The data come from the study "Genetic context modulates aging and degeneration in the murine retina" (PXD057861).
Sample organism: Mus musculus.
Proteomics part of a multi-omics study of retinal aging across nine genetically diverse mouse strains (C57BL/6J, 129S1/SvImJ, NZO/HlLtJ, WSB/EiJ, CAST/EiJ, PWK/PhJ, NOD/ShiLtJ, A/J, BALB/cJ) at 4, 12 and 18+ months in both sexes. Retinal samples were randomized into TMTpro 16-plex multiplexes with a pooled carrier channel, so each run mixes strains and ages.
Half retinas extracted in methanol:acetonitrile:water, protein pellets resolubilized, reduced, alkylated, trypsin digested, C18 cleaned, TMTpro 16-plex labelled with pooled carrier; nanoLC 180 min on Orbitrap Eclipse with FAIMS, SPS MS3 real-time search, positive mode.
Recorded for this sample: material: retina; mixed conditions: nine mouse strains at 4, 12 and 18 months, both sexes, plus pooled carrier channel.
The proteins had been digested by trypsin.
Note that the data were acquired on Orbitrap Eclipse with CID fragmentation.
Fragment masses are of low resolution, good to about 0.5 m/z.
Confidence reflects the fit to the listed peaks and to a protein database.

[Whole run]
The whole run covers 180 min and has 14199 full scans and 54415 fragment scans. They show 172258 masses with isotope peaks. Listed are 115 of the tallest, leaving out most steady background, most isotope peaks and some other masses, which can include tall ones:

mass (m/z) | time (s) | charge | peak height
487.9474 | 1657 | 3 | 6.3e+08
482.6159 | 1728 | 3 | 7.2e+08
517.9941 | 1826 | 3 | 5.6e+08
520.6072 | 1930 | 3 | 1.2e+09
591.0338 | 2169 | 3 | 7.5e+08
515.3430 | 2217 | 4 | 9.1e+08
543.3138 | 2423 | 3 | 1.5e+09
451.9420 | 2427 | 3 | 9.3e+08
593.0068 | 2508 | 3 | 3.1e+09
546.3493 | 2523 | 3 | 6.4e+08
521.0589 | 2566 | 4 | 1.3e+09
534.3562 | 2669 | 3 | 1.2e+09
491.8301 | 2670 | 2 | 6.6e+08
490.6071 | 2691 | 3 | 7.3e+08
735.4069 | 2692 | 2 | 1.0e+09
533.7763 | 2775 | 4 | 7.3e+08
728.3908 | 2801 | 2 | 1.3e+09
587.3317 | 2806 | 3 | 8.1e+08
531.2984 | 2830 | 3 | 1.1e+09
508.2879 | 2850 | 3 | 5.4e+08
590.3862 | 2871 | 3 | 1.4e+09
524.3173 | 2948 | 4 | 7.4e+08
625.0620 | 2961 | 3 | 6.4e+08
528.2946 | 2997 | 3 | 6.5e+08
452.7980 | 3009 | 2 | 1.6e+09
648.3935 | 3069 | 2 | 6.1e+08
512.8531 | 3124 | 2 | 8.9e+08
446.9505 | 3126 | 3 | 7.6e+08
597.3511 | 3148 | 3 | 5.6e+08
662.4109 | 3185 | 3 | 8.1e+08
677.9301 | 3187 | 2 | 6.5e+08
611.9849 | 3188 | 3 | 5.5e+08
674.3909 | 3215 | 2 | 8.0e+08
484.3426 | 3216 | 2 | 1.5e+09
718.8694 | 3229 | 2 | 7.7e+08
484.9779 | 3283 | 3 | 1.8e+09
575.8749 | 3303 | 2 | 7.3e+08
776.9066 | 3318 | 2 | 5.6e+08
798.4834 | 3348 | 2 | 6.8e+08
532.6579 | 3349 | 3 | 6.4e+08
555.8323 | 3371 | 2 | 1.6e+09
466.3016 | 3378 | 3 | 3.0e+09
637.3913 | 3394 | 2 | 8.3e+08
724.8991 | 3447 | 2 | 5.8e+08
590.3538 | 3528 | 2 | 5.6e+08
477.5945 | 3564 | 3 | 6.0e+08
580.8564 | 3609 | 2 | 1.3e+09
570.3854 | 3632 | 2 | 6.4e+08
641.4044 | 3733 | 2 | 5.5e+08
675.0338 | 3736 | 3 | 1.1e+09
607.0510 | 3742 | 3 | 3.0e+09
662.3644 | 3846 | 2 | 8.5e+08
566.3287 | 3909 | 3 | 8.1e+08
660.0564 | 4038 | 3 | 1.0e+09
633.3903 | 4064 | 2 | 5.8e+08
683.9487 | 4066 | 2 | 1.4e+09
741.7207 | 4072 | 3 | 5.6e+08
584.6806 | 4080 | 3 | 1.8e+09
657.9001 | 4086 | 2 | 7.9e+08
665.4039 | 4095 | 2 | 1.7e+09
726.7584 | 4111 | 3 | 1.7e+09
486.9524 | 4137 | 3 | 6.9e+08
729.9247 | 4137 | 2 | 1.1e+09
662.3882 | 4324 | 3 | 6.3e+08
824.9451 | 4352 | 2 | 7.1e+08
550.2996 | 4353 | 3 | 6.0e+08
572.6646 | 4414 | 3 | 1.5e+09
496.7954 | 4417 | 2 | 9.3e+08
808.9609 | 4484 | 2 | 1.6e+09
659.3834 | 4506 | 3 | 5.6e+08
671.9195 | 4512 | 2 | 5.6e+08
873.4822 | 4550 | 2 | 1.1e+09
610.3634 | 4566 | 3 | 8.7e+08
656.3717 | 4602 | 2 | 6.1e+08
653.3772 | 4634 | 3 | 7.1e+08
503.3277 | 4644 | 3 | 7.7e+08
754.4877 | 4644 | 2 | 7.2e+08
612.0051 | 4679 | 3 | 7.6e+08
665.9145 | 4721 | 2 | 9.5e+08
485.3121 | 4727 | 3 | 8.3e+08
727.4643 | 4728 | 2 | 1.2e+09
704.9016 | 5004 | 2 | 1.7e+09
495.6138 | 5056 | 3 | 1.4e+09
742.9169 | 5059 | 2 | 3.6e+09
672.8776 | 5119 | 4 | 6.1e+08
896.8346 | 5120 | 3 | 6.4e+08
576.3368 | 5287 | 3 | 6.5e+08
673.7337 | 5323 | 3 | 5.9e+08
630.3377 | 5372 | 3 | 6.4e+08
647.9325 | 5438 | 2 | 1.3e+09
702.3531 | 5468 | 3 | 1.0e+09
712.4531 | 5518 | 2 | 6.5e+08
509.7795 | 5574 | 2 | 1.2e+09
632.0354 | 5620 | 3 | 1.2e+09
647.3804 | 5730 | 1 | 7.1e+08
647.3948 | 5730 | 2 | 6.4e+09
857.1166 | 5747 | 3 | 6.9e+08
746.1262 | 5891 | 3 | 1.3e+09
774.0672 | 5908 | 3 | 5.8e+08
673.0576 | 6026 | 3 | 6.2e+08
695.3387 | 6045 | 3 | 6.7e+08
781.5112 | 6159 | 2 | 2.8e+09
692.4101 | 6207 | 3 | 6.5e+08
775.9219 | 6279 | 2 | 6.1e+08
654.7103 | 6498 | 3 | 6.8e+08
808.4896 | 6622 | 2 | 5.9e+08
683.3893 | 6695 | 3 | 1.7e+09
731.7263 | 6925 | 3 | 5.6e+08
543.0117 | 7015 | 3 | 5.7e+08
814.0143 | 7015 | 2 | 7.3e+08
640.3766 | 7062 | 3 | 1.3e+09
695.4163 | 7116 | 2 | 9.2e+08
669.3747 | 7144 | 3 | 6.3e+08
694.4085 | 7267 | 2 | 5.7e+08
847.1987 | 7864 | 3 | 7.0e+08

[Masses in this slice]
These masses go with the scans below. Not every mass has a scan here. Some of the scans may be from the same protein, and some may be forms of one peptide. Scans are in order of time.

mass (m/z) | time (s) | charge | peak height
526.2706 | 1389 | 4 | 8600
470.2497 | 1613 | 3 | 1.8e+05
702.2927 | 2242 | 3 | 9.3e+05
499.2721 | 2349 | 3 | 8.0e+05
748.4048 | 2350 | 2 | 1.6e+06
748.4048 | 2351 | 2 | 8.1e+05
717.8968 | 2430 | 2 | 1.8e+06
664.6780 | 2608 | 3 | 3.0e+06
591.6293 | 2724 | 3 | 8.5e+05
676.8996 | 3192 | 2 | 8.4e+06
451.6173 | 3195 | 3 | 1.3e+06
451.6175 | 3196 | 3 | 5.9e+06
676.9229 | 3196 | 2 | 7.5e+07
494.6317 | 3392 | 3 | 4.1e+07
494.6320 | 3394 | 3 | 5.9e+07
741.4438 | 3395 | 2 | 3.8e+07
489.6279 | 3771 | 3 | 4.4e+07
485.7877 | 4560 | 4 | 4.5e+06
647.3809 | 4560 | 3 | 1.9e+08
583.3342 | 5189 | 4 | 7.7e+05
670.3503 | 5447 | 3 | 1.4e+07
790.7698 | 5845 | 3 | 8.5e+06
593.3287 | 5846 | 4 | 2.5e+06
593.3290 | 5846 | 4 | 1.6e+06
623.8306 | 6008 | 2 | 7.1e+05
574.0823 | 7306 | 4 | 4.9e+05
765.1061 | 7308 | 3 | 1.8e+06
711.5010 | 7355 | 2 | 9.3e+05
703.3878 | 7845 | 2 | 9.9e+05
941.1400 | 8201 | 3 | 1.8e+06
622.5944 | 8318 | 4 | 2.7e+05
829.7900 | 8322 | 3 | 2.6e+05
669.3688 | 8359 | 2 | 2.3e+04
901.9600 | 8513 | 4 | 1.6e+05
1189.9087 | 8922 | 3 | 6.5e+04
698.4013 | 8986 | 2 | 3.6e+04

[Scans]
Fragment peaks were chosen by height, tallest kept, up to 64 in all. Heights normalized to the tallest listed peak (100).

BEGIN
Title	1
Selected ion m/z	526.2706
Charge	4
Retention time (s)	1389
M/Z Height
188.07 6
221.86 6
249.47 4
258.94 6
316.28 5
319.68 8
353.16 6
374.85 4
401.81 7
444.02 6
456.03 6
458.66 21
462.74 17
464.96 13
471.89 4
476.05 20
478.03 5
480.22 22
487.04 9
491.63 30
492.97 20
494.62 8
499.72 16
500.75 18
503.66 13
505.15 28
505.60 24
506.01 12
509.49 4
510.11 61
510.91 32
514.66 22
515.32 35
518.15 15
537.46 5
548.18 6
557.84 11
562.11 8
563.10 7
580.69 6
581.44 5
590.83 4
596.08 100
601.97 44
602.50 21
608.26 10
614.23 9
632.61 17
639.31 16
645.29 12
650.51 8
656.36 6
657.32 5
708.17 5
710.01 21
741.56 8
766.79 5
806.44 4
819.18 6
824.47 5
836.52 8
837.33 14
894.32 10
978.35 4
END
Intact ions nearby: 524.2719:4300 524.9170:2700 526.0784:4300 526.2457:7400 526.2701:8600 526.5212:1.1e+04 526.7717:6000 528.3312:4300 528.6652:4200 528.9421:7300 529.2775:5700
Peak annotations: no assignments
Interpretation: no reliable match

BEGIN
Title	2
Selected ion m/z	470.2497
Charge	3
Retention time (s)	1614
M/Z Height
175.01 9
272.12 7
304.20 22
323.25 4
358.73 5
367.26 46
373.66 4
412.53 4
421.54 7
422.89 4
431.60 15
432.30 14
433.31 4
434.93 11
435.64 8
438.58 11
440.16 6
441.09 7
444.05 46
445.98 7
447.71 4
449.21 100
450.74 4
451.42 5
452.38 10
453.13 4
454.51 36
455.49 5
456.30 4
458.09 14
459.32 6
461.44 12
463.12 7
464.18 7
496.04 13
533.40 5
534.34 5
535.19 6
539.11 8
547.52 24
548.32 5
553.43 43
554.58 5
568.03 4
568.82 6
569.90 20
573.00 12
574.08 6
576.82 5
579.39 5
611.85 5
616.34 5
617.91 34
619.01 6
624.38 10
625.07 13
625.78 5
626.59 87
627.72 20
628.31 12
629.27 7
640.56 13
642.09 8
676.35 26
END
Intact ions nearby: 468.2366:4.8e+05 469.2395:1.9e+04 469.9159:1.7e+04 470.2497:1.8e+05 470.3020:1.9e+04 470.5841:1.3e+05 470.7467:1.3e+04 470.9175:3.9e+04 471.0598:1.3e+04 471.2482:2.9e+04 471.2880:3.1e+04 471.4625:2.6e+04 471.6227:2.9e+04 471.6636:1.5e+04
Peak annotations: {"y_6++": 367.26, "b_7++": 553.43, "b_8++": 617.91, "b_3": 676.35, "b_2": 547.52, "y_2": 304.20, "y_7++": 431.60, "y_1": 175.01}
Interpretation: [+304.2071]-LEESGREER (confident)
Source protein: Kinesin-like protein KIF21A (Kif21a, Q9QXL2)

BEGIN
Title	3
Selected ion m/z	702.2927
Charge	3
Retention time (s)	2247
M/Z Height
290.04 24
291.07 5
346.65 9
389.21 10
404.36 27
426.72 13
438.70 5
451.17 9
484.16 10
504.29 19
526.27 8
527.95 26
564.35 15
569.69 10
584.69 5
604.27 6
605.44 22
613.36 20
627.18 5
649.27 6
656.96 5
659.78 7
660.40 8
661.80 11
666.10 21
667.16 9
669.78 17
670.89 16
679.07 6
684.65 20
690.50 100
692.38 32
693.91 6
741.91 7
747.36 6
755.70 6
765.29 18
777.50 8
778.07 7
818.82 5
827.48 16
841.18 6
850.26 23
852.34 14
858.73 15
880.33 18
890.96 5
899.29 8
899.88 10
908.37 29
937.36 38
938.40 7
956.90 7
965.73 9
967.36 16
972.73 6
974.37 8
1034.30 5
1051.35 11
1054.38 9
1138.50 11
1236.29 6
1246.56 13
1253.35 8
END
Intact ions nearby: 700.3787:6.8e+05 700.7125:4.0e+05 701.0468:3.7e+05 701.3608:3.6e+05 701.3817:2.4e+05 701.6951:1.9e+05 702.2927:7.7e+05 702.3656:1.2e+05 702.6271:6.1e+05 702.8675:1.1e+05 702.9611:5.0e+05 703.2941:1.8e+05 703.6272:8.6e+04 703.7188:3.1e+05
Peak annotations: {"y_8": 937.36, "b_3": 692.38, "b_13++": 908.37, "b_1": 404.36, "y_2": 290.04, "y_5": 605.44, "b_8++": 613.36, "y_4": 504.29, "y_6": 765.29, "y_7": 880.33, "b_5": 967.36, "b_12++": 858.73, "b_2": 564.35, "b_4": 852.34, "y_9": 1051.35, "b_9-H2O++": 661.80, "y_10": 1138.50, "y_3": 389.21, "y_10++": 569.69, "b_6": 1054.38, "b_14++": 965.73, "y_11": 1253.35, "y_9++": 526.27, "b_14-H2O++": 956.90, "y_8 M+1": 938.40, "b_10-H2O++": 741.91, "b_8-H2O++": 604.27, "y_6-H2O": 747.36, "b_7++": 584.69, "y_11++": 627.18}
Interpretation: [+304.2071]-VC[+57.0215]QC[+57.0215]DSNGDC[+57.0215]TDVDR (confident)
Source protein: Cadherin-2 (Cdh2, P15116)

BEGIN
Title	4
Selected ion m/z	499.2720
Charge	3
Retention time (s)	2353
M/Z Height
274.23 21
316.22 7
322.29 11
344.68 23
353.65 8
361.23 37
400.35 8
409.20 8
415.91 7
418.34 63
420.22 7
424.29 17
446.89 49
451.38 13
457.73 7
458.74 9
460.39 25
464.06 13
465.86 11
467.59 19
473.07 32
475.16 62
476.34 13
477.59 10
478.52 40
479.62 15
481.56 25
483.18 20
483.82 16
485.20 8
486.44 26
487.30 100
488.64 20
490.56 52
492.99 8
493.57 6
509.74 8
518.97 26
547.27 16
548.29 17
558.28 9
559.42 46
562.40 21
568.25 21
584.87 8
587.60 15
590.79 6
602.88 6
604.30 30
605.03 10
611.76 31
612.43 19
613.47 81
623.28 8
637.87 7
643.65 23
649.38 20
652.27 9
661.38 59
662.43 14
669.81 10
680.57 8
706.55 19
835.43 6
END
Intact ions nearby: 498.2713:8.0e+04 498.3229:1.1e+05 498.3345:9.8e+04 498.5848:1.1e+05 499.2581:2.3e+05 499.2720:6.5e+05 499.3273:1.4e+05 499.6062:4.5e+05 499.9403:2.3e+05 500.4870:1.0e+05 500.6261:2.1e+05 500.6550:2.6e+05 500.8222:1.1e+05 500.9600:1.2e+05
Peak annotations: {"b_6++": 418.34, "b_8++": 475.16, "y_7 or b_12++": 661.38, "b_7++": 446.89, "b_10-H2O++": 559.42, "y_3": 361.23, "b_11++": 611.76, "y_6": 604.30, "b_9++": 518.97, "y_4": 460.39, "y_2": 274.23, "b_10++": 568.25, "b_3": 562.40, "b_4": 649.38, "b_5": 706.55, "y_9++": 424.29, "y_5": 547.27, "b_9-H2O++": 509.74, "b_6-H2O++": 409.20, "b_6": 835.43, "b_11-H2O++": 602.88}
Interpretation: [+304.2071]-AVSSGEGGSVSVR (confident)
Source protein: G protein-regulated inducer of neurite outgrowth 1 (Gprin1, Q3UNH4)

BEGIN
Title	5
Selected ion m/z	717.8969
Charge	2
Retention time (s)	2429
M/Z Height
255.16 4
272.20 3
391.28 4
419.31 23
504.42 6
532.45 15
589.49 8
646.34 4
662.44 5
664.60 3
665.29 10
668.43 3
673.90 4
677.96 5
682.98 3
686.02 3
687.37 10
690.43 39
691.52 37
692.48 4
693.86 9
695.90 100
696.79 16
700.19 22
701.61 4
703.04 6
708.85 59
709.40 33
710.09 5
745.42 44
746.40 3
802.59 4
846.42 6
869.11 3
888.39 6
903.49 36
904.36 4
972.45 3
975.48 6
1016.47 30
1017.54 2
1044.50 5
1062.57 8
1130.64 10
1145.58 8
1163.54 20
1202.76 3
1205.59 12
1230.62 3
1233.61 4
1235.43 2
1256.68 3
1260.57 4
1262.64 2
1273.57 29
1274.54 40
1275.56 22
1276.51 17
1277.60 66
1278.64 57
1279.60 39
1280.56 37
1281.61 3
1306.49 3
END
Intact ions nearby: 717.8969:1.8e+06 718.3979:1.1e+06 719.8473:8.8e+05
Peak annotations: {"precursor-H2O++": 708.85, "y_7": 745.42, "b_4": 690.43, "y_9": 903.49, "y_10": 1016.47, "b_1": 419.31, "b_9": 1163.54, "b_2": 532.45, "b_9-H2O": 1145.58, "b_3": 589.49, "b_8": 1062.57, "b_7": 975.48, "a_2": 504.42, "y_8": 846.42, "b_6": 888.39, "a_4": 662.44, "b_8-H2O": 1044.50, "y_9 M+1": 904.36, "a_1": 391.28, "y_2-NH3": 255.16, "b_10": 1260.57, "y_7 M+1": 746.40, "y_2": 272.20, "y_10 M+1": 1017.54}
Interpretation: [+304.2071]-NLGTPTSSTPR (confident)
Source protein: Phospholipid transfer protein C2CD2L (C2cd2l, Q80X80)

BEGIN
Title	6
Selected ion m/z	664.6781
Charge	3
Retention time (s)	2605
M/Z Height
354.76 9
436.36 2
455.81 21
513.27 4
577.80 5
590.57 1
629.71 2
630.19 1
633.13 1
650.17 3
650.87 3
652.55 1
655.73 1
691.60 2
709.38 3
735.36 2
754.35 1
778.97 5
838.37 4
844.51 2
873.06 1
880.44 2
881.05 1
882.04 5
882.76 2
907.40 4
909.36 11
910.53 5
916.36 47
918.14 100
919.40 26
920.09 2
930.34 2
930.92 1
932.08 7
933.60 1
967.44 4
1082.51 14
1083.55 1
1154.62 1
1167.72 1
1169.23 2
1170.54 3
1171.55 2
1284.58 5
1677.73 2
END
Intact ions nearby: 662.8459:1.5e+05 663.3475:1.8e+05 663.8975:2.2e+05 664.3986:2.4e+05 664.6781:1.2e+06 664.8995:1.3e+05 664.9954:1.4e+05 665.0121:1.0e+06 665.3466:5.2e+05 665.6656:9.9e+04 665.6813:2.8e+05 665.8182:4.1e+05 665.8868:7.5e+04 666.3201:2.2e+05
Peak annotations: {"y_5++ or y_9-H2O+++": 455.81, "b_7": 1082.51, "b_11++": 909.36, "y_3++": 354.76, "b_9": 1284.58, "y_7++": 577.80, "y_11++": 778.97, "b_6": 967.44, "b_5": 838.37, "y_6++": 513.27, "b_4": 709.38, "b_1": 436.36, "y_7": 1154.62, "b_7 M+1": 1083.55}
Interpretation: [+304.2071]-MSSVEEDSDTK[+304.2071]R (confident)
Source protein: Scaffold attachment factor B1 (Safb, D3YXK2)

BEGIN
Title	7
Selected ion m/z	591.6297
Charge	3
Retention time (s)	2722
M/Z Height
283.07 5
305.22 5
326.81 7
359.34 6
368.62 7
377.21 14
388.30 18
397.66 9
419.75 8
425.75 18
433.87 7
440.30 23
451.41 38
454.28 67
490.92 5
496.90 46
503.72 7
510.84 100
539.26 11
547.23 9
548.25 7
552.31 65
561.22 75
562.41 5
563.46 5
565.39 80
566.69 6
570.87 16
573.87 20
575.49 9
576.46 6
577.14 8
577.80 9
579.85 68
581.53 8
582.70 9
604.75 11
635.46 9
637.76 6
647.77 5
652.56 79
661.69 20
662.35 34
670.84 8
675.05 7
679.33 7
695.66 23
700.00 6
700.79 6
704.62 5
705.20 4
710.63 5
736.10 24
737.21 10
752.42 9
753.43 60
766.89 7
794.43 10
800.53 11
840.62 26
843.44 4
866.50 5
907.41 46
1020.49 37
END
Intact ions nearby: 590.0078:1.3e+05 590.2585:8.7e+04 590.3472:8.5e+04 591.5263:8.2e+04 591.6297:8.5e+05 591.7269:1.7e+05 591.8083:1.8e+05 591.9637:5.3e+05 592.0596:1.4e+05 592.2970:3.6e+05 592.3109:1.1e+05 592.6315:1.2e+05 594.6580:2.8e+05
Peak annotations: {"b_8++": 510.84, "y_2": 565.39, "y_3": 652.56, "b_9++": 561.22, "b_7++": 454.28, "b_9-H2O++": 552.31, "y_4": 753.43, "b_7": 907.41, "y_1": 451.41, "b_8": 1020.49, "y_10++": 736.10, "b_3": 440.30, "b_11++": 661.69, "y_4++": 377.21, "y_11++": 800.53, "b_10++": 604.75, "b_6": 794.43, "y_3-NH3": 635.46, "b_6++": 397.66, "b_4": 577.14, "y_3++": 326.81, "y_5++": 433.87, "y_5": 866.50}
Interpretation: [+42.0106]-MEHHC[+57.0215]GLITSNK[+304.2071] (confident)
Source protein: von Willebrand factor A domain-containing protein 5A (Vwa5a, Q99KC8)

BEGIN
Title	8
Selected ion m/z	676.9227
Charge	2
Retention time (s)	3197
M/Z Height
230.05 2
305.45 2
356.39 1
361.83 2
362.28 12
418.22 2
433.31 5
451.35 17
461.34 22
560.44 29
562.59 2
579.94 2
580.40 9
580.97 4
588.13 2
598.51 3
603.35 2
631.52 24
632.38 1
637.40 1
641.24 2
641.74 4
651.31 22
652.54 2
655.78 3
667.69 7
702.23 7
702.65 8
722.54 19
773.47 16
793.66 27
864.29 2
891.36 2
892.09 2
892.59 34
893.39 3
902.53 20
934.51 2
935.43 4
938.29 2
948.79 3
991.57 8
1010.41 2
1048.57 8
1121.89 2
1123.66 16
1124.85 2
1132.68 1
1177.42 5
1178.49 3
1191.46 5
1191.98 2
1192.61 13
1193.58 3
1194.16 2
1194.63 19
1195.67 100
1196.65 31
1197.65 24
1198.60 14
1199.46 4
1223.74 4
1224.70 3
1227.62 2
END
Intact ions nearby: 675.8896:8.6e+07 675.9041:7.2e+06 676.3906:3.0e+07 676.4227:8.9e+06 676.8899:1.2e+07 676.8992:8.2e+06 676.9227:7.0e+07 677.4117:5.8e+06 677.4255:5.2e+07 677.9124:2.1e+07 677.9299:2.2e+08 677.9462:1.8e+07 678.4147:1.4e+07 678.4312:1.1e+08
Peak annotations: {"y_6": 892.59, "b_3": 560.44, "y_5": 793.66, "b_4": 631.52, "b_2": 461.34, "y_3": 651.31, "b_7": 902.53, "y_4": 722.54, "y_1": 451.35, "b_6": 773.47, "b_1": 362.28, "y_2": 580.40, "y_7": 991.57, "b_5": 702.65, "y_6 M+1": 893.39, "b_4 M+1": 632.38}
Interpretation: [+304.2071]-GVVAAAEK[+304.2071] (confident)
Source protein: Beta-synuclein (Sncb, Q91ZZ3) (or a close relative)

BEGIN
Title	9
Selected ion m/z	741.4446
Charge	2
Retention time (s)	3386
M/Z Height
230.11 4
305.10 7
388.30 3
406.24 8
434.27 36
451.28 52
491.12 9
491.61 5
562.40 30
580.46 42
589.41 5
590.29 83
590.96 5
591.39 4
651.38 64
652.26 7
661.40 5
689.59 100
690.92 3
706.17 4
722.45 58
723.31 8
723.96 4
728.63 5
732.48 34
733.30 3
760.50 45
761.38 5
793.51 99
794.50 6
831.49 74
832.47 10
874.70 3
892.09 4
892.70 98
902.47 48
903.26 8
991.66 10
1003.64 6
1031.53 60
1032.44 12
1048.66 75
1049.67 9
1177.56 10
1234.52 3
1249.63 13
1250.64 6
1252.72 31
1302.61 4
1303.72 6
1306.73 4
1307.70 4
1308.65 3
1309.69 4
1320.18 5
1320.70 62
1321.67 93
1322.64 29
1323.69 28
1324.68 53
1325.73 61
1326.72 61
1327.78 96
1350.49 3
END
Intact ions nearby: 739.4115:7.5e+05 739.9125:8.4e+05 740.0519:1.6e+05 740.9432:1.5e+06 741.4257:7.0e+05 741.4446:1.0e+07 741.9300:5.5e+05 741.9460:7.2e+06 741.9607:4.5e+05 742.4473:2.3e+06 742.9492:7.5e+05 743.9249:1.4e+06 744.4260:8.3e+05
Against scan 8, this peptide measures about 129.04 Da heavier. The peaks in common include scan 8's y_1, y_2, y_3, y_4, y_5, y_6 and y_7. Moved by the same mass: that scan's b_1 to 491.12 (b_2 here), b_2 to 590.29 (b_3 here), b_4 to 760.50 (b_5 here), b_5 to 831.49 (b_6 here), b_6 to 902.47 (b_7 here).
Peak annotations: {"y_5": 793.51, "y_6": 892.70, "b_3": 590.29, "y_8": 1048.66, "b_6": 831.49, "y_3": 651.38, "b_8": 1031.53, "y_4": 722.45, "y_1": 451.28, "b_7": 902.47, "b_5": 760.50, "y_2": 580.46, "b_1": 434.27, "precursor-H2O++": 732.48, "a_3 or y_2-H2O": 562.40, "b_8 M+1": 1032.44, "y_7": 991.66, "b_6 M+1": 832.47, "b_2": 491.12, "y_8 M+1": 1049.67, "a_1": 406.24, "y_4 M+1": 723.31, "y_3 M+1": 652.26, "y_5 M+1": 794.50, "a_8": 1003.64, "a_4": 661.40, "b_5 M+1": 761.38, "y_5-H2O++": 388.30}
Interpretation: [+304.2071]-EGVVAAAEK[+304.2071] (confident)
Source protein: Beta-synuclein (Sncb, Q91ZZ3) (or a close relative)

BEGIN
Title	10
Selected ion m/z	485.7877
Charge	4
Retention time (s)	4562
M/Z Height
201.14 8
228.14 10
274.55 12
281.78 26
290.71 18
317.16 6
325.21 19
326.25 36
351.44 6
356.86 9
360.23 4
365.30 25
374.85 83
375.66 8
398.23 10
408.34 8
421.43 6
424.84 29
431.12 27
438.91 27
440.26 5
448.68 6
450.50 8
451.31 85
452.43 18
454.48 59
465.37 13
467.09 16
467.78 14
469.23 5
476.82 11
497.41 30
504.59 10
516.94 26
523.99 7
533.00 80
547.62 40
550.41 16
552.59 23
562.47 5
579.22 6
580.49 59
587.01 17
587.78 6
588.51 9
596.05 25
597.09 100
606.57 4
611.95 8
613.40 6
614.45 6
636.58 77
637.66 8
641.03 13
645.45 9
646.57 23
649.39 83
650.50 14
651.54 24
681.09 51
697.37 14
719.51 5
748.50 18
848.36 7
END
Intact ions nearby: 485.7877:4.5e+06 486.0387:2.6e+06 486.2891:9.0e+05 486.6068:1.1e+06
Peak annotations: {"y_9++": 597.09, "y_1": 451.31, "b_4": 649.39, "y_8++": 533.00, "b_11-H2O++": 636.58, "y_2": 580.49, "b_12++": 681.09, "y_3++": 326.25, "b_8++": 516.94, "b_10++": 596.05, "y_3": 651.54, "b_9++": 552.59, "y_10++": 646.57, "y_2++": 290.71, "b_5": 748.50, "y_1 M+1": 452.43, "b_10-H2O++": 587.01, "b_3": 550.41, "b_4 M+1": 650.50, "a_2": 465.37, "y_7++": 504.59, "b_11++": 645.45, "y_8-H2O++": 523.99, "y_2-H2O": 562.47}
Interpretation: [+304.2071]-TSGVVQGVASVAEK[+304.2071] (confident)
Source protein: Beta-synuclein (Sncb, Q91ZZ3)

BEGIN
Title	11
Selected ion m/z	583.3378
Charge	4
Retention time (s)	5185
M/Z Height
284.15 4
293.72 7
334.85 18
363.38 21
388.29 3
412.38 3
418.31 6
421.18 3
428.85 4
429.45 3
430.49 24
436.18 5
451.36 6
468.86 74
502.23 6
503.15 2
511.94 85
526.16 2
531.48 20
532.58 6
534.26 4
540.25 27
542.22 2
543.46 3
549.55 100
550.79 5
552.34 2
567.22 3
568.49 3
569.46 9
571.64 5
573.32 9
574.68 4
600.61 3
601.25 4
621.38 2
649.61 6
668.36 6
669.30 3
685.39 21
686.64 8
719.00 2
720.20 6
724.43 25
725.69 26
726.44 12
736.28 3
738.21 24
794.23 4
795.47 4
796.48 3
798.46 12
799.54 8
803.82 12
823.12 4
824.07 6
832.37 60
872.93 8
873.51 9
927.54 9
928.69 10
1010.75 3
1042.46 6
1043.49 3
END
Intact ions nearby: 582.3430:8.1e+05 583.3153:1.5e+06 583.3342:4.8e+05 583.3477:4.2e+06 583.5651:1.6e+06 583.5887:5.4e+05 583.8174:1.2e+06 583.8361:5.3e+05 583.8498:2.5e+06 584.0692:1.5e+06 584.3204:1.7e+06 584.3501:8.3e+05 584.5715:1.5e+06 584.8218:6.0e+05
Peak annotations: {"b_9+++": 549.55, "b_8+++": 511.94, "b_7+++": 468.86, "y_11++": 832.37, "y_9++": 738.21, "b_4++": 363.38, "y_5": 685.39, "b_2": 531.48, "b_3++": 334.85, "y_10++": 803.82, "y_6": 798.46, "y_7": 927.54, "b_10++": 873.51, "y_6 M+1": 799.54, "y_4++": 293.72, "y_8": 1042.46, "b_2 M+1": 532.58, "b_1": 418.31, "y_8 M+1": 1043.49}
Interpretation: [+304.2071]-LLHGMK[+304.2071]DEIVPWQR (confident)
Source protein: Palmitoyl-protein thioesterase ABHD10, mitochondrial (Abhd10, Q6PE15)

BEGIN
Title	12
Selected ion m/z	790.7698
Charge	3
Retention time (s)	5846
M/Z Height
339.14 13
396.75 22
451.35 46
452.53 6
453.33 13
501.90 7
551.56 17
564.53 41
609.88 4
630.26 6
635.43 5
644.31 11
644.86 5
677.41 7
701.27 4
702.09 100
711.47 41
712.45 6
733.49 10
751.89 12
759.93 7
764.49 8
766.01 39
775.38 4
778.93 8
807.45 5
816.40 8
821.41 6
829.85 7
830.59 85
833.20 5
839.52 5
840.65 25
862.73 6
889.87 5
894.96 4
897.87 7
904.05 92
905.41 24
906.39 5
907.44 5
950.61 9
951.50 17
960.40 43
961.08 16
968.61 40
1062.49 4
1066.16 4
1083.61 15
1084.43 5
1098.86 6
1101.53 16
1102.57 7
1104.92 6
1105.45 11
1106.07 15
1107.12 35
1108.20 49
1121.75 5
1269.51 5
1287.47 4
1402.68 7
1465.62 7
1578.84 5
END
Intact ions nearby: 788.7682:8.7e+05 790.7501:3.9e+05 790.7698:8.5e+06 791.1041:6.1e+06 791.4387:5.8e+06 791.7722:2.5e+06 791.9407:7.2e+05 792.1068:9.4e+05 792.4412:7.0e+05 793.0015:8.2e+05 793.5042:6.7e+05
Peak annotations: {"b_9++": 702.09, "b_12++": 904.05, "b_11++": 830.59, "y_1": 451.35, "b_13++": 960.40, "y_3": 711.47, "y_2": 564.53, "y_5": 968.61, "b_10++": 766.01, "y_4": 840.65, "b_5 or y_12++": 905.41, "b_4++": 396.75, "y_5-NH3 or b_13-H2O++": 951.50, "b_7++": 551.56, "b_7": 1101.53, "y_6": 1083.61, "b_3++": 339.14, "b_5++": 453.33, "b_8++": 644.31, "y_9++": 733.49, "y_5-H2O": 950.61, "a_4": 764.49, "b_3": 677.41, "b_7 M+1": 1102.57, "b_9": 1402.68, "y_9": 1465.62, "b_6++": 501.90, "y_3 M+1": 712.45, "b_11-H2O++": 821.41, "y_1 M+1": 452.53, "y_6 M+1": 1084.43, "y_10": 1578.84, "b_12-H2O++": 894.96, "b_4-NH3": 775.38}
Interpretation: [+304.2071]-RTDDIPVWDQEFLK[+304.2071] (confident)
Source protein: S-phase kinase-associated protein 1 (Skp1, Q9WTX5)

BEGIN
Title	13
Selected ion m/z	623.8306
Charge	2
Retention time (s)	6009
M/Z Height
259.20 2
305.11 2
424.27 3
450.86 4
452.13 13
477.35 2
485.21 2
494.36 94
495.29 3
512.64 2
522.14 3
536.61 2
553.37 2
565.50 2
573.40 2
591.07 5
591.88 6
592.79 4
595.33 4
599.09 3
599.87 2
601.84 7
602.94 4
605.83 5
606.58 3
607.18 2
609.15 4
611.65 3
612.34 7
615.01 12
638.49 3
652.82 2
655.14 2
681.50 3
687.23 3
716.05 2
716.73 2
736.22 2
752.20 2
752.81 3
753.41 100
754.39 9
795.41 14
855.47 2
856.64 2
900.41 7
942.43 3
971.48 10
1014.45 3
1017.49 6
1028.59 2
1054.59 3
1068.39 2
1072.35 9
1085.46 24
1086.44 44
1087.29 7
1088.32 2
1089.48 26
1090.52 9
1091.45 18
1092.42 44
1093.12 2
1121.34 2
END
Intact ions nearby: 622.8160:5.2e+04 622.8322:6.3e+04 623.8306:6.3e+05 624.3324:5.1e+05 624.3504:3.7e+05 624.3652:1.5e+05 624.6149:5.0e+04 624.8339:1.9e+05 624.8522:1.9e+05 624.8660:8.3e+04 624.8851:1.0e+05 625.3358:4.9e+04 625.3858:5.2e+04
Peak annotations: {"b_3": 753.41, "y_4": 494.36, "y_6": 795.41, "b_1": 452.13, "precursor-H2O++": 615.01, "b_5": 971.48, "b_6": 1072.35, "b_3 M+1": 754.39, "b_4": 900.41, "y_5": 609.15, "b_6-H2O": 1054.59, "a_1": 424.27, "b_2": 638.49, "y_4 M+1": 495.29}
Interpretation: [+304.2071]-FWDFATR (confident)
Source protein: Hemopexin (Hpx, Q91X72)

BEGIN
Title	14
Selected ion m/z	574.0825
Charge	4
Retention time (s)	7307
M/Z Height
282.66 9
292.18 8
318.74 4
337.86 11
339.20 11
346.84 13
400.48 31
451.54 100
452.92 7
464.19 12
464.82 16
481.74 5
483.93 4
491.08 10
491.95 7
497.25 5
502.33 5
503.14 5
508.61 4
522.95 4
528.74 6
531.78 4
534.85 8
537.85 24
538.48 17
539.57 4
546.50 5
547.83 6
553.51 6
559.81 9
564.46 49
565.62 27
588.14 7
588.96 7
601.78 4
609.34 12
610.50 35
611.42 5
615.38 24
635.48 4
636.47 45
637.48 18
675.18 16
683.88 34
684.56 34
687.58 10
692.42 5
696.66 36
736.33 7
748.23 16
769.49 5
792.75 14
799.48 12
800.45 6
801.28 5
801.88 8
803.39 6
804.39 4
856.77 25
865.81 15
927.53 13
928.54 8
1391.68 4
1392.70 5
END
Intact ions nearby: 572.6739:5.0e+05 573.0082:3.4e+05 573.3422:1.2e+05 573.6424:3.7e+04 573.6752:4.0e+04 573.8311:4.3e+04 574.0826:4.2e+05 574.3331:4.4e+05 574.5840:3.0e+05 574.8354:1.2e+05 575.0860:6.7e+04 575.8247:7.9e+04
Peak annotations: {"y_1": 451.54, "y_2": 564.46, "b_3": 636.47, "b_9++": 696.66, "y_8++": 610.50, "y_9++": 683.88, "b_4++": 400.48, "b_12-H2O++ or y_12-NH3++": 856.77, "b_6++": 537.85, "b_3 M+1": 637.48, "y_9-H2O++": 675.18, "y_10++": 748.23, "b_12++": 865.81, "b_11-H2O++": 792.75, "b_5": 927.53, "y_3++": 346.84, "b_4": 799.48, "b_9-H2O++": 687.58, "y_2++": 282.66, "y_7++": 559.81, "b_5 M+1": 928.54, "b_4 M+1": 800.45, "y_6++": 502.33, "y_3": 692.42, "y_2-H2O": 546.50, "b_9": 1391.68}
Interpretation: [+304.2071]-FIAYQFTDTPLQIK[+304.2071] (confident)
Source protein: Transcription elongation factor SPT5 (Supt5h, O55201)

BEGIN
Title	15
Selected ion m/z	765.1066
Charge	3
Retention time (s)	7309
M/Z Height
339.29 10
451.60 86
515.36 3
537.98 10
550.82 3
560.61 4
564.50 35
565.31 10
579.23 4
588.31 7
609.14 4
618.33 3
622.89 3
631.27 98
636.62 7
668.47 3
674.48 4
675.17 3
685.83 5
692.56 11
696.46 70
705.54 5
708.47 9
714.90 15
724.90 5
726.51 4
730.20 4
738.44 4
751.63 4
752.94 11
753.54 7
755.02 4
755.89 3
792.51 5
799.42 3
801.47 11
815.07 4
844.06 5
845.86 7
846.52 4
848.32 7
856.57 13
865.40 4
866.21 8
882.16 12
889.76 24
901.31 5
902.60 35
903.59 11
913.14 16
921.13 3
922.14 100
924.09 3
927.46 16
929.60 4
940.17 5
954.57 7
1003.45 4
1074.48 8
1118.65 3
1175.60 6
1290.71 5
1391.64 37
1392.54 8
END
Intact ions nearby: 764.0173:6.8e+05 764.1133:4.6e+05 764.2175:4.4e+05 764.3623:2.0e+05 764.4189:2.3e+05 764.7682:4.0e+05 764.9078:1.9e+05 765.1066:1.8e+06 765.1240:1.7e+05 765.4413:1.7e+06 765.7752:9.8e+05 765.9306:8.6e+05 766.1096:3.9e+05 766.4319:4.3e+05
The same neutral mass as scan 14, in a different charge state and at about the same time. Recurring here: that scan's b_4, b_5, b_6++, b_9, b_9++, y_2 and y_3.
Peak annotations: {"b_13++": 922.14, "y_1 or y_5++": 451.60, "b_9++": 696.46, "b_9": 1391.64, "y_2": 564.50, "y_5": 902.60, "b_13-H2O++ or y_13-NH3++": 913.14, "b_5": 927.46, "b_12-H2O++ or y_12-NH3++": 856.57, "y_5 M+1": 903.59, "y_3": 692.56, "b_11++": 801.47, "b_6++": 537.98, "b_9 M+1": 1392.54, "b_6": 1074.48, "b_7++": 588.31, "b_7": 1175.60, "b_8": 1290.71, "y_3-H2O": 674.48, "y_7": 1118.65, "b_3-H2O": 618.33, "b_4": 799.42}
Interpretation: [+304.2071]-FIAYQFTDTPLQIK[+304.2071] (confident)
Source protein: Transcription elongation factor SPT5 (Supt5h, O55201)

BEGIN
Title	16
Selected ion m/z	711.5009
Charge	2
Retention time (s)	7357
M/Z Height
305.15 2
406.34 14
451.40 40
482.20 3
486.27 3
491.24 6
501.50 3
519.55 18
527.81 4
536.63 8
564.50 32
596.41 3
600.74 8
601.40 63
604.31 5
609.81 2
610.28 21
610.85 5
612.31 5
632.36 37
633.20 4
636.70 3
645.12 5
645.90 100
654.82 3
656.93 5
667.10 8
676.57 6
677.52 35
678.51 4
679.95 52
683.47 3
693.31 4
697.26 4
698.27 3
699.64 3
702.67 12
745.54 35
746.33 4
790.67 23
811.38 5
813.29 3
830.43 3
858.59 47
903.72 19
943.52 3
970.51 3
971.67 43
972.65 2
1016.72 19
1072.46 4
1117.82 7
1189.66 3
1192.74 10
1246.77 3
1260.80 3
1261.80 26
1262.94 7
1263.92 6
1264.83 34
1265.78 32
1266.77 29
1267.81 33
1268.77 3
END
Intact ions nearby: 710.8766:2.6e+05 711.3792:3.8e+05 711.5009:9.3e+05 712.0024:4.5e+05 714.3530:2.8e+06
Peak annotations: {"b_5": 858.59, "b_6": 971.67, "y_1": 451.40, "b_3": 632.36, "b_4": 745.54, "y_3": 677.52, "y_2": 564.50, "y_4": 790.67, "y_5": 903.72, "y_6": 1016.72, "b_2": 519.55, "b_1": 406.34, "precursor-H2O++": 702.67, "b_3 M+1": 633.20, "y_3 M+1": 678.51, "b_2-H2O": 501.50, "b_6 M+1": 972.65}
Interpretation: [+304.2071]-TLLLLLK[+304.2071] (fairly confident); [+304.2071]-TLILLLK[+304.2071] (doubtful)
Mass alone cannot separate the I and L versions.
Source protein: von Willebrand factor A domain-containing protein 5A (Vwa5a, Q99KC8)

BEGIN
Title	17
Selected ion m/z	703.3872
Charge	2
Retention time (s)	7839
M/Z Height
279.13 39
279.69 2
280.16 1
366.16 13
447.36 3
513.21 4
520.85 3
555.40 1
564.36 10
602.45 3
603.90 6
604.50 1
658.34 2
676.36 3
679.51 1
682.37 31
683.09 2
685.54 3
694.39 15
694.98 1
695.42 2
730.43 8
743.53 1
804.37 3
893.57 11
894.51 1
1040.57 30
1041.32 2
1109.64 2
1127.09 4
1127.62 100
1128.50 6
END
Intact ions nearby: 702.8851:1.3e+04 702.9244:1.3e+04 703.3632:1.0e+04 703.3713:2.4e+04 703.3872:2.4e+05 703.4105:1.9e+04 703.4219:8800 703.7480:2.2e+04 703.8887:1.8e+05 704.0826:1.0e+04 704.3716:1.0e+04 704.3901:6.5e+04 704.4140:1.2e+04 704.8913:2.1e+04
Peak annotations: {"b_7": 1127.62, "y_2": 279.13, "b_6": 1040.57, "precursor-H2O++": 694.39, "y_3": 366.16, "b_5": 893.57, "b_4": 730.43, "b_7 M+1": 1128.50, "y_4": 513.21, "y_5": 676.36, "b_3": 602.45, "y_6": 804.37, "y_5-H2O": 658.34, "b_7-H2O": 1109.64, "b_5 M+1": 894.51}
Interpretation: [+304.2071]-ALIQYFSPY (confident)
Source protein: COP9 signalosome complex subunit 1 (Gps1, Q99LD4)

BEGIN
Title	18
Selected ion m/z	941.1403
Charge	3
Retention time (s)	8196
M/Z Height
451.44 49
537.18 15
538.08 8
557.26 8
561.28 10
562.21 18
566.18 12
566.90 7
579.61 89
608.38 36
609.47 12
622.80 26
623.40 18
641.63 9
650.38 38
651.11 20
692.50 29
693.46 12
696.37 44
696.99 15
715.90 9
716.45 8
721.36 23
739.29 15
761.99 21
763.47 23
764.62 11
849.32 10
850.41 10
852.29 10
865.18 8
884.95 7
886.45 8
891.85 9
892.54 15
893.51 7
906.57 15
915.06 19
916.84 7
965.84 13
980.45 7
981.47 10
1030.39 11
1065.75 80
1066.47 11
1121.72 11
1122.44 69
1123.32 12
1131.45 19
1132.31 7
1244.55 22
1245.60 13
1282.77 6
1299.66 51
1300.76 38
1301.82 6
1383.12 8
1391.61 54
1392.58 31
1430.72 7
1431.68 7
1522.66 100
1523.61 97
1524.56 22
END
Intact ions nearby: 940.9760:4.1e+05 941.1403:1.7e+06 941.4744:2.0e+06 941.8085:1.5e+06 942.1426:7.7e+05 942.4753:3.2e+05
Peak annotations: {"b_10": 1522.66, "b_10 M+1": 1523.61, "b_15++": 1065.75, "b_16++": 1122.44, "b_9": 1391.61, "y_8": 1299.66, "y_1": 451.44, "b_9++": 696.37, "y_8++": 650.38, "y_8 M+1": 1300.76, "b_9 M+1": 1392.58, "y_3": 692.50, "b_8++": 622.80, "y_4": 763.47, "b_8": 1244.55, "b_10++": 761.99, "b_7": 1131.45, "y_5": 892.54, "b_8 M+1": 1245.60, "b_13++": 965.84, "y_3 M+1": 693.46, "b_7++": 566.18, "b_14++": 1030.39, "y_4 M+1": 764.62, "y_2-H2O": 561.28, "y_9++": 715.90, "b_12++": 891.85, "y_5 M+1": 893.51, "y_9 M+1": 1431.68, "y_9": 1430.72, "b_7 M+1": 1132.31, "y_8-NH3": 1282.77}
Interpretation: [+304.2071]-MSNYDTDLFMPYFEAIQK[+304.2071] (confident)
Source protein: Alanine--tRNA ligase, cytoplasmic (Aars1, Q8BGQ7)

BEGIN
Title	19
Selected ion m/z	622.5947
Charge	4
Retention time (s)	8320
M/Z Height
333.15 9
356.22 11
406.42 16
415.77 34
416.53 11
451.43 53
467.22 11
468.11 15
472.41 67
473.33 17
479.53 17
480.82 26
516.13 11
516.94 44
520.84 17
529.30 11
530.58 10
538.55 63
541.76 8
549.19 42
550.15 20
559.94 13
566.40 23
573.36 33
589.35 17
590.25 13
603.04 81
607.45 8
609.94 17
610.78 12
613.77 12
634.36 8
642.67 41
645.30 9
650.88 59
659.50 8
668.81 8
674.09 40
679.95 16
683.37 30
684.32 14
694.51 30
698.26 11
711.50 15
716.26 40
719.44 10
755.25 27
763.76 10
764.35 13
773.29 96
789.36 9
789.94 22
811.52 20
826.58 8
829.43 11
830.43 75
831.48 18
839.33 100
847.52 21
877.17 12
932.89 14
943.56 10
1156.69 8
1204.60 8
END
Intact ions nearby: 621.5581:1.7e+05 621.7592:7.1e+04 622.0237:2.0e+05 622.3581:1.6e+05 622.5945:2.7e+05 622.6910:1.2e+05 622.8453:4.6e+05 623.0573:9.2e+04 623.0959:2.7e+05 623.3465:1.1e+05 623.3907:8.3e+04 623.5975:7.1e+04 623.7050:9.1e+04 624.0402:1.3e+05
Peak annotations: {"b_11++": 839.33, "y_10++": 773.29, "b_7++": 603.04, "b_4": 830.43, "y_2": 538.55, "y_1": 451.43, "y_8++": 642.67, "y_9++": 716.26, "b_3": 683.37, "y_4": 811.52, "b_4 M+1": 831.48, "y_4++": 406.42, "b_3 M+1": 684.32, "y_11++": 829.43, "b_5": 943.56, "y_3-H2O": 607.45, "b_7": 1204.60}
Interpretation: [+304.2071]-YSQFINFPIYVWSSK[+304.2071] (confident)
Source protein: Endoplasmin (Hsp90b1, P08113)

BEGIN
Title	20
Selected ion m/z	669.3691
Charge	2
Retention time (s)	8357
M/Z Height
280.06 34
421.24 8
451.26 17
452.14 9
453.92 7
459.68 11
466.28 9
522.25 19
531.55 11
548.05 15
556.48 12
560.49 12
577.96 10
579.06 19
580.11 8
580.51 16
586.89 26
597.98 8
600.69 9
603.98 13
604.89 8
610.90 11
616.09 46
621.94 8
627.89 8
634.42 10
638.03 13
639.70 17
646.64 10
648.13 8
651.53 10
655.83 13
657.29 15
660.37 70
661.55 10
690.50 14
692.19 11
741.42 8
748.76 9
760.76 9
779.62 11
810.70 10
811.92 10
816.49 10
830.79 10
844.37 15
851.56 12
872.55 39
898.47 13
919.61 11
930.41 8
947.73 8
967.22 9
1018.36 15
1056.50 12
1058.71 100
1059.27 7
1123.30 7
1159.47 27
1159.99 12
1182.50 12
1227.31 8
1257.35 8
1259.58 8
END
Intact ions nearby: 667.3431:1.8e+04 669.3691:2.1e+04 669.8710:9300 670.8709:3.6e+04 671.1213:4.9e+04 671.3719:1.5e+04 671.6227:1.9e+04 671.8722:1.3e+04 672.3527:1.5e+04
Peak annotations: {"b_7": 1058.71, "precursor-H2O++": 660.37, "b_5": 872.55, "y_2": 280.06, "b_8": 1159.47, "y_5": 579.06, "b_2": 531.55, "y_6": 692.19, "y_4": 466.28, "b_4-H2O": 741.42, "y_5 M+1": 580.11}
Interpretation: [+304.2071]-ILDILGETC[+57.0215] (confident)
Source protein: Scaffold attachment factor B1 (Safb, D3YXK2) (or a close relative)

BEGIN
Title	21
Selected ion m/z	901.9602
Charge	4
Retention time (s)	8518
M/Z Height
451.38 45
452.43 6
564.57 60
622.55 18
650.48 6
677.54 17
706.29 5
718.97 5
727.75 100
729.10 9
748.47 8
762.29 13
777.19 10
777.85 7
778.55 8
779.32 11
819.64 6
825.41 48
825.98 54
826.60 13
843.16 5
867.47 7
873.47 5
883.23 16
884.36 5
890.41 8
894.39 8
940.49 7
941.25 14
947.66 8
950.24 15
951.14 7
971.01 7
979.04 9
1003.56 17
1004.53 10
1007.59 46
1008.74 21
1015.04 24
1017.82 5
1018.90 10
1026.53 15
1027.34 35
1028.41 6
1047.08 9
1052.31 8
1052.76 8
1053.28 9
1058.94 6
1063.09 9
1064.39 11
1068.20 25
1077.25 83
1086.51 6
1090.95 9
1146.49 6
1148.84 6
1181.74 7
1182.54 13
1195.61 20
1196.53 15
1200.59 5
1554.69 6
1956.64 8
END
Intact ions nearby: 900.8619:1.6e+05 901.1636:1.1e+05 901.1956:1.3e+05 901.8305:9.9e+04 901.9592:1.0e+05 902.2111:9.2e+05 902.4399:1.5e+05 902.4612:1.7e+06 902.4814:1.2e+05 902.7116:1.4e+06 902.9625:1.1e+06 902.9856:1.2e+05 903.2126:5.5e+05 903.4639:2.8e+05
Peak annotations: {"y_11++": 727.75, "y_2": 564.57, "y_13++": 825.98, "b_6": 1007.59, "y_1": 451.38, "b_6 M+1": 1008.74, "b_8": 1195.61, "y_9++ or a_3": 622.55, "y_3": 677.54, "y_14++": 883.23, "y_17++": 1026.53, "b_8 M+1": 1196.53, "b_4": 779.32, "y_12++": 777.19, "y_18++": 1090.95, "y_4": 748.47, "b_5": 894.39, "y_15++": 940.49, "b_19++": 1181.74, "y_1 M+1": 452.43, "b_3": 650.48, "y_5": 819.64}
Interpretation: [+304.2071]-TMLEDLGMDNEGDDDPVPLPNVNAAILK[+304.2071] (confident)
Source protein: a variant or close relative of S-phase kinase-associated protein 1 (Skp1, Q9WTX5)

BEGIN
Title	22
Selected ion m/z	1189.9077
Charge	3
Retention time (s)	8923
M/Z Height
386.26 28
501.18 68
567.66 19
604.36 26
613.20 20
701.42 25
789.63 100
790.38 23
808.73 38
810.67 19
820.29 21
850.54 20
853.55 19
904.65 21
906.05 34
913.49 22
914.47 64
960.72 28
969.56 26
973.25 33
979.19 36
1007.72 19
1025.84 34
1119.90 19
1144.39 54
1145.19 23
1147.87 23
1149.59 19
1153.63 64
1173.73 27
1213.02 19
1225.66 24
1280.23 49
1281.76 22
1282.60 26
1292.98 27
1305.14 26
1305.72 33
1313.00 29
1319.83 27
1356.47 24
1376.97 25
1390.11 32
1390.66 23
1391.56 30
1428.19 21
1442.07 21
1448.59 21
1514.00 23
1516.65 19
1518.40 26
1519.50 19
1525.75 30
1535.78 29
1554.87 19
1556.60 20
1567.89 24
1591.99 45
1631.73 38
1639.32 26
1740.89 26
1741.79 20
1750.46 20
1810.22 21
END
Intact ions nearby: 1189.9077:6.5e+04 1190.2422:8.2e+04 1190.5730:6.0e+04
Peak annotations: {"b_4": 789.63, "b_8": 1153.63, "y_10": 1144.39, "b_17++": 1025.84, "y_26++": 1390.11, "b_26-H2O++": 1535.78, "b_16-H2O++": 960.72, "b_21++ or y_24++": 1292.98, "b_16++": 969.56, "b_2": 604.36, "b_12": 1567.89, "y_8": 913.49, "b_20++": 1213.02}
Interpretation: [+304.2071]-WIGQPPGLSDVLAGLELEDEC[+57.0215]AGC[+57.0215]TDGTFR (fairly confident)
Source protein: Ubiquitin carboxyl-terminal hydrolase CYLD (Cyld, Q80TQ2)

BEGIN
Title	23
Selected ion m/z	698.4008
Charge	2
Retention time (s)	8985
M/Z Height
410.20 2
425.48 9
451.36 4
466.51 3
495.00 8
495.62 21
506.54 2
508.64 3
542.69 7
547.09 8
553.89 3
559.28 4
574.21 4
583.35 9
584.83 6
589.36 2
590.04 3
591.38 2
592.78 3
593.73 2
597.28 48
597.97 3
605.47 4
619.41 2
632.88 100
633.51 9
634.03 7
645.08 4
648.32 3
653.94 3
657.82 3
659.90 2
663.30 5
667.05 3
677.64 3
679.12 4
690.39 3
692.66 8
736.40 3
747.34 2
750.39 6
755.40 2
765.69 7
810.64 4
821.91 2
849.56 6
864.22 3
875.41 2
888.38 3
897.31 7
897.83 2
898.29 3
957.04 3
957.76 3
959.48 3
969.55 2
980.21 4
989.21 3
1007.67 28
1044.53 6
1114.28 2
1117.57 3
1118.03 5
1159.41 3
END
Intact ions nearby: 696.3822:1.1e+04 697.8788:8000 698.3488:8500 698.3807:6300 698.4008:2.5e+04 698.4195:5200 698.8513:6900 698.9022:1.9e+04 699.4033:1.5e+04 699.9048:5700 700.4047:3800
Peak annotations: no assignments
Interpretation: no peptide assigned

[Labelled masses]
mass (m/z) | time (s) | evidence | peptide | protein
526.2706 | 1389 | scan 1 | unlabelled | -
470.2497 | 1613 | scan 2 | [+304.2071]-LEESGREER | Kif21a
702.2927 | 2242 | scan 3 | [+304.2071]-VC[+57.0215]QC[+57.0215]DSNGDC[+57.0215]TDVDR | Cdh2
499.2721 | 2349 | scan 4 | [+304.2071]-AVSSGEGGSVSVR | Gprin1
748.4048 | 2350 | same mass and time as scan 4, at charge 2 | [+304.2071]-AVSSGEGGSVSVR | Gprin1
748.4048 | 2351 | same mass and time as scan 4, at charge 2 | [+304.2071]-AVSSGEGGSVSVR | Gprin1
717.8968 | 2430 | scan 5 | [+304.2071]-NLGTPTSSTPR | C2cd2l
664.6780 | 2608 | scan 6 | [+304.2071]-MSSVEEDSDTK[+304.2071]R | Safb
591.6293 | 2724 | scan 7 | [+42.0106]-MEHHC[+57.0215]GLITSNK[+304.2071] | Vwa5a
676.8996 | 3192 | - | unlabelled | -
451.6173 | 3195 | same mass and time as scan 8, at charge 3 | [+304.2071]-GVVAAAEK[+304.2071] | Sncb (or a close relative)
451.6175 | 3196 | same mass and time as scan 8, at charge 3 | [+304.2071]-GVVAAAEK[+304.2071] | Sncb (or a close relative)
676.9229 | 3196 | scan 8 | [+304.2071]-GVVAAAEK[+304.2071] | Sncb (or a close relative)
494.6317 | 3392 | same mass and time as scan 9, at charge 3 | [+304.2071]-EGVVAAAEK[+304.2071] | Sncb (or a close relative)
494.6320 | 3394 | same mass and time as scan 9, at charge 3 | [+304.2071]-EGVVAAAEK[+304.2071] | Sncb (or a close relative)
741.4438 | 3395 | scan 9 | [+304.2071]-EGVVAAAEK[+304.2071] | Sncb (or a close relative)
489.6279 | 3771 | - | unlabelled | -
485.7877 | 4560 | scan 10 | [+304.2071]-TSGVVQGVASVAEK[+304.2071] | Sncb
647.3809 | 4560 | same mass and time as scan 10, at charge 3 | [+304.2071]-TSGVVQGVASVAEK[+304.2071] | Sncb
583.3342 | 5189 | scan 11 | [+304.2071]-LLHGMK[+304.2071]DEIVPWQR | Abhd10
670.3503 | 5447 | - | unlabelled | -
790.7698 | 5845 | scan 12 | [+304.2071]-RTDDIPVWDQEFLK[+304.2071] | Skp1
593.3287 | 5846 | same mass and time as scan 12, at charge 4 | [+304.2071]-RTDDIPVWDQEFLK[+304.2071] | Skp1
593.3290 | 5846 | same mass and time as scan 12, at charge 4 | [+304.2071]-RTDDIPVWDQEFLK[+304.2071] | Skp1
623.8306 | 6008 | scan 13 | [+304.2071]-FWDFATR | Hpx
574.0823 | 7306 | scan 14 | [+304.2071]-FIAYQFTDTPLQIK[+304.2071] | Supt5h
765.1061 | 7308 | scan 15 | [+304.2071]-FIAYQFTDTPLQIK[+304.2071] | Supt5h
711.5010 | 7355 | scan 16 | [+304.2071]-TLLLLLK[+304.2071] | Vwa5a
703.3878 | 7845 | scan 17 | [+304.2071]-ALIQYFSPY | Gps1
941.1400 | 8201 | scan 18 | [+304.2071]-MSNYDTDLFMPYFEAIQK[+304.2071] | Aars1
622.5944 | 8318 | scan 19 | [+304.2071]-YSQFINFPIYVWSSK[+304.2071] | Hsp90b1
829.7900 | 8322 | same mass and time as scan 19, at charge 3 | [+304.2071]-YSQFINFPIYVWSSK[+304.2071] | Hsp90b1
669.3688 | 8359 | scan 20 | [+304.2071]-ILDILGETC[+57.0215] | Safb (or a close relative)
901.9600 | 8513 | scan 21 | [+304.2071]-TMLEDLGMDNEGDDDPVPLPNVNAAILK[+304.2071] | a variant or close relative of Skp1
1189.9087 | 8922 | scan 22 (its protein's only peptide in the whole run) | [+304.2071]-WIGQPPGLSDVLAGLELEDEC[+57.0215]AGC[+57.0215]TDGTFR | Cyld (rests on one peptide)
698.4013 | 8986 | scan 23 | unlabelled | -

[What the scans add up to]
- Scans 6 and 20: 2 peptides of Scaffold attachment factor B1 (Safb, D3YXK2). These scans cover residues 217-225 and 404-415 of its 937 residues. 1 of the peptides could also come from a close relative.
- Scans 7 and 16: 2 peptides of von Willebrand factor A domain-containing protein 5A (Vwa5a, Q99KC8). These scans cover residues 1-12 and 312-318 of its 793 residues.
- Scans 8, 9 and 10: 3 peptides of Beta-synuclein (Sncb, Q91ZZ3). These scans cover residues 13-21 and 44-57 of its 133 residues. 2 of the peptides could also come from a close relative.
- Scans 12 and 21: 2 peptides of S-phase kinase-associated protein 1 (Skp1, Q9WTX5) or of its close relatives.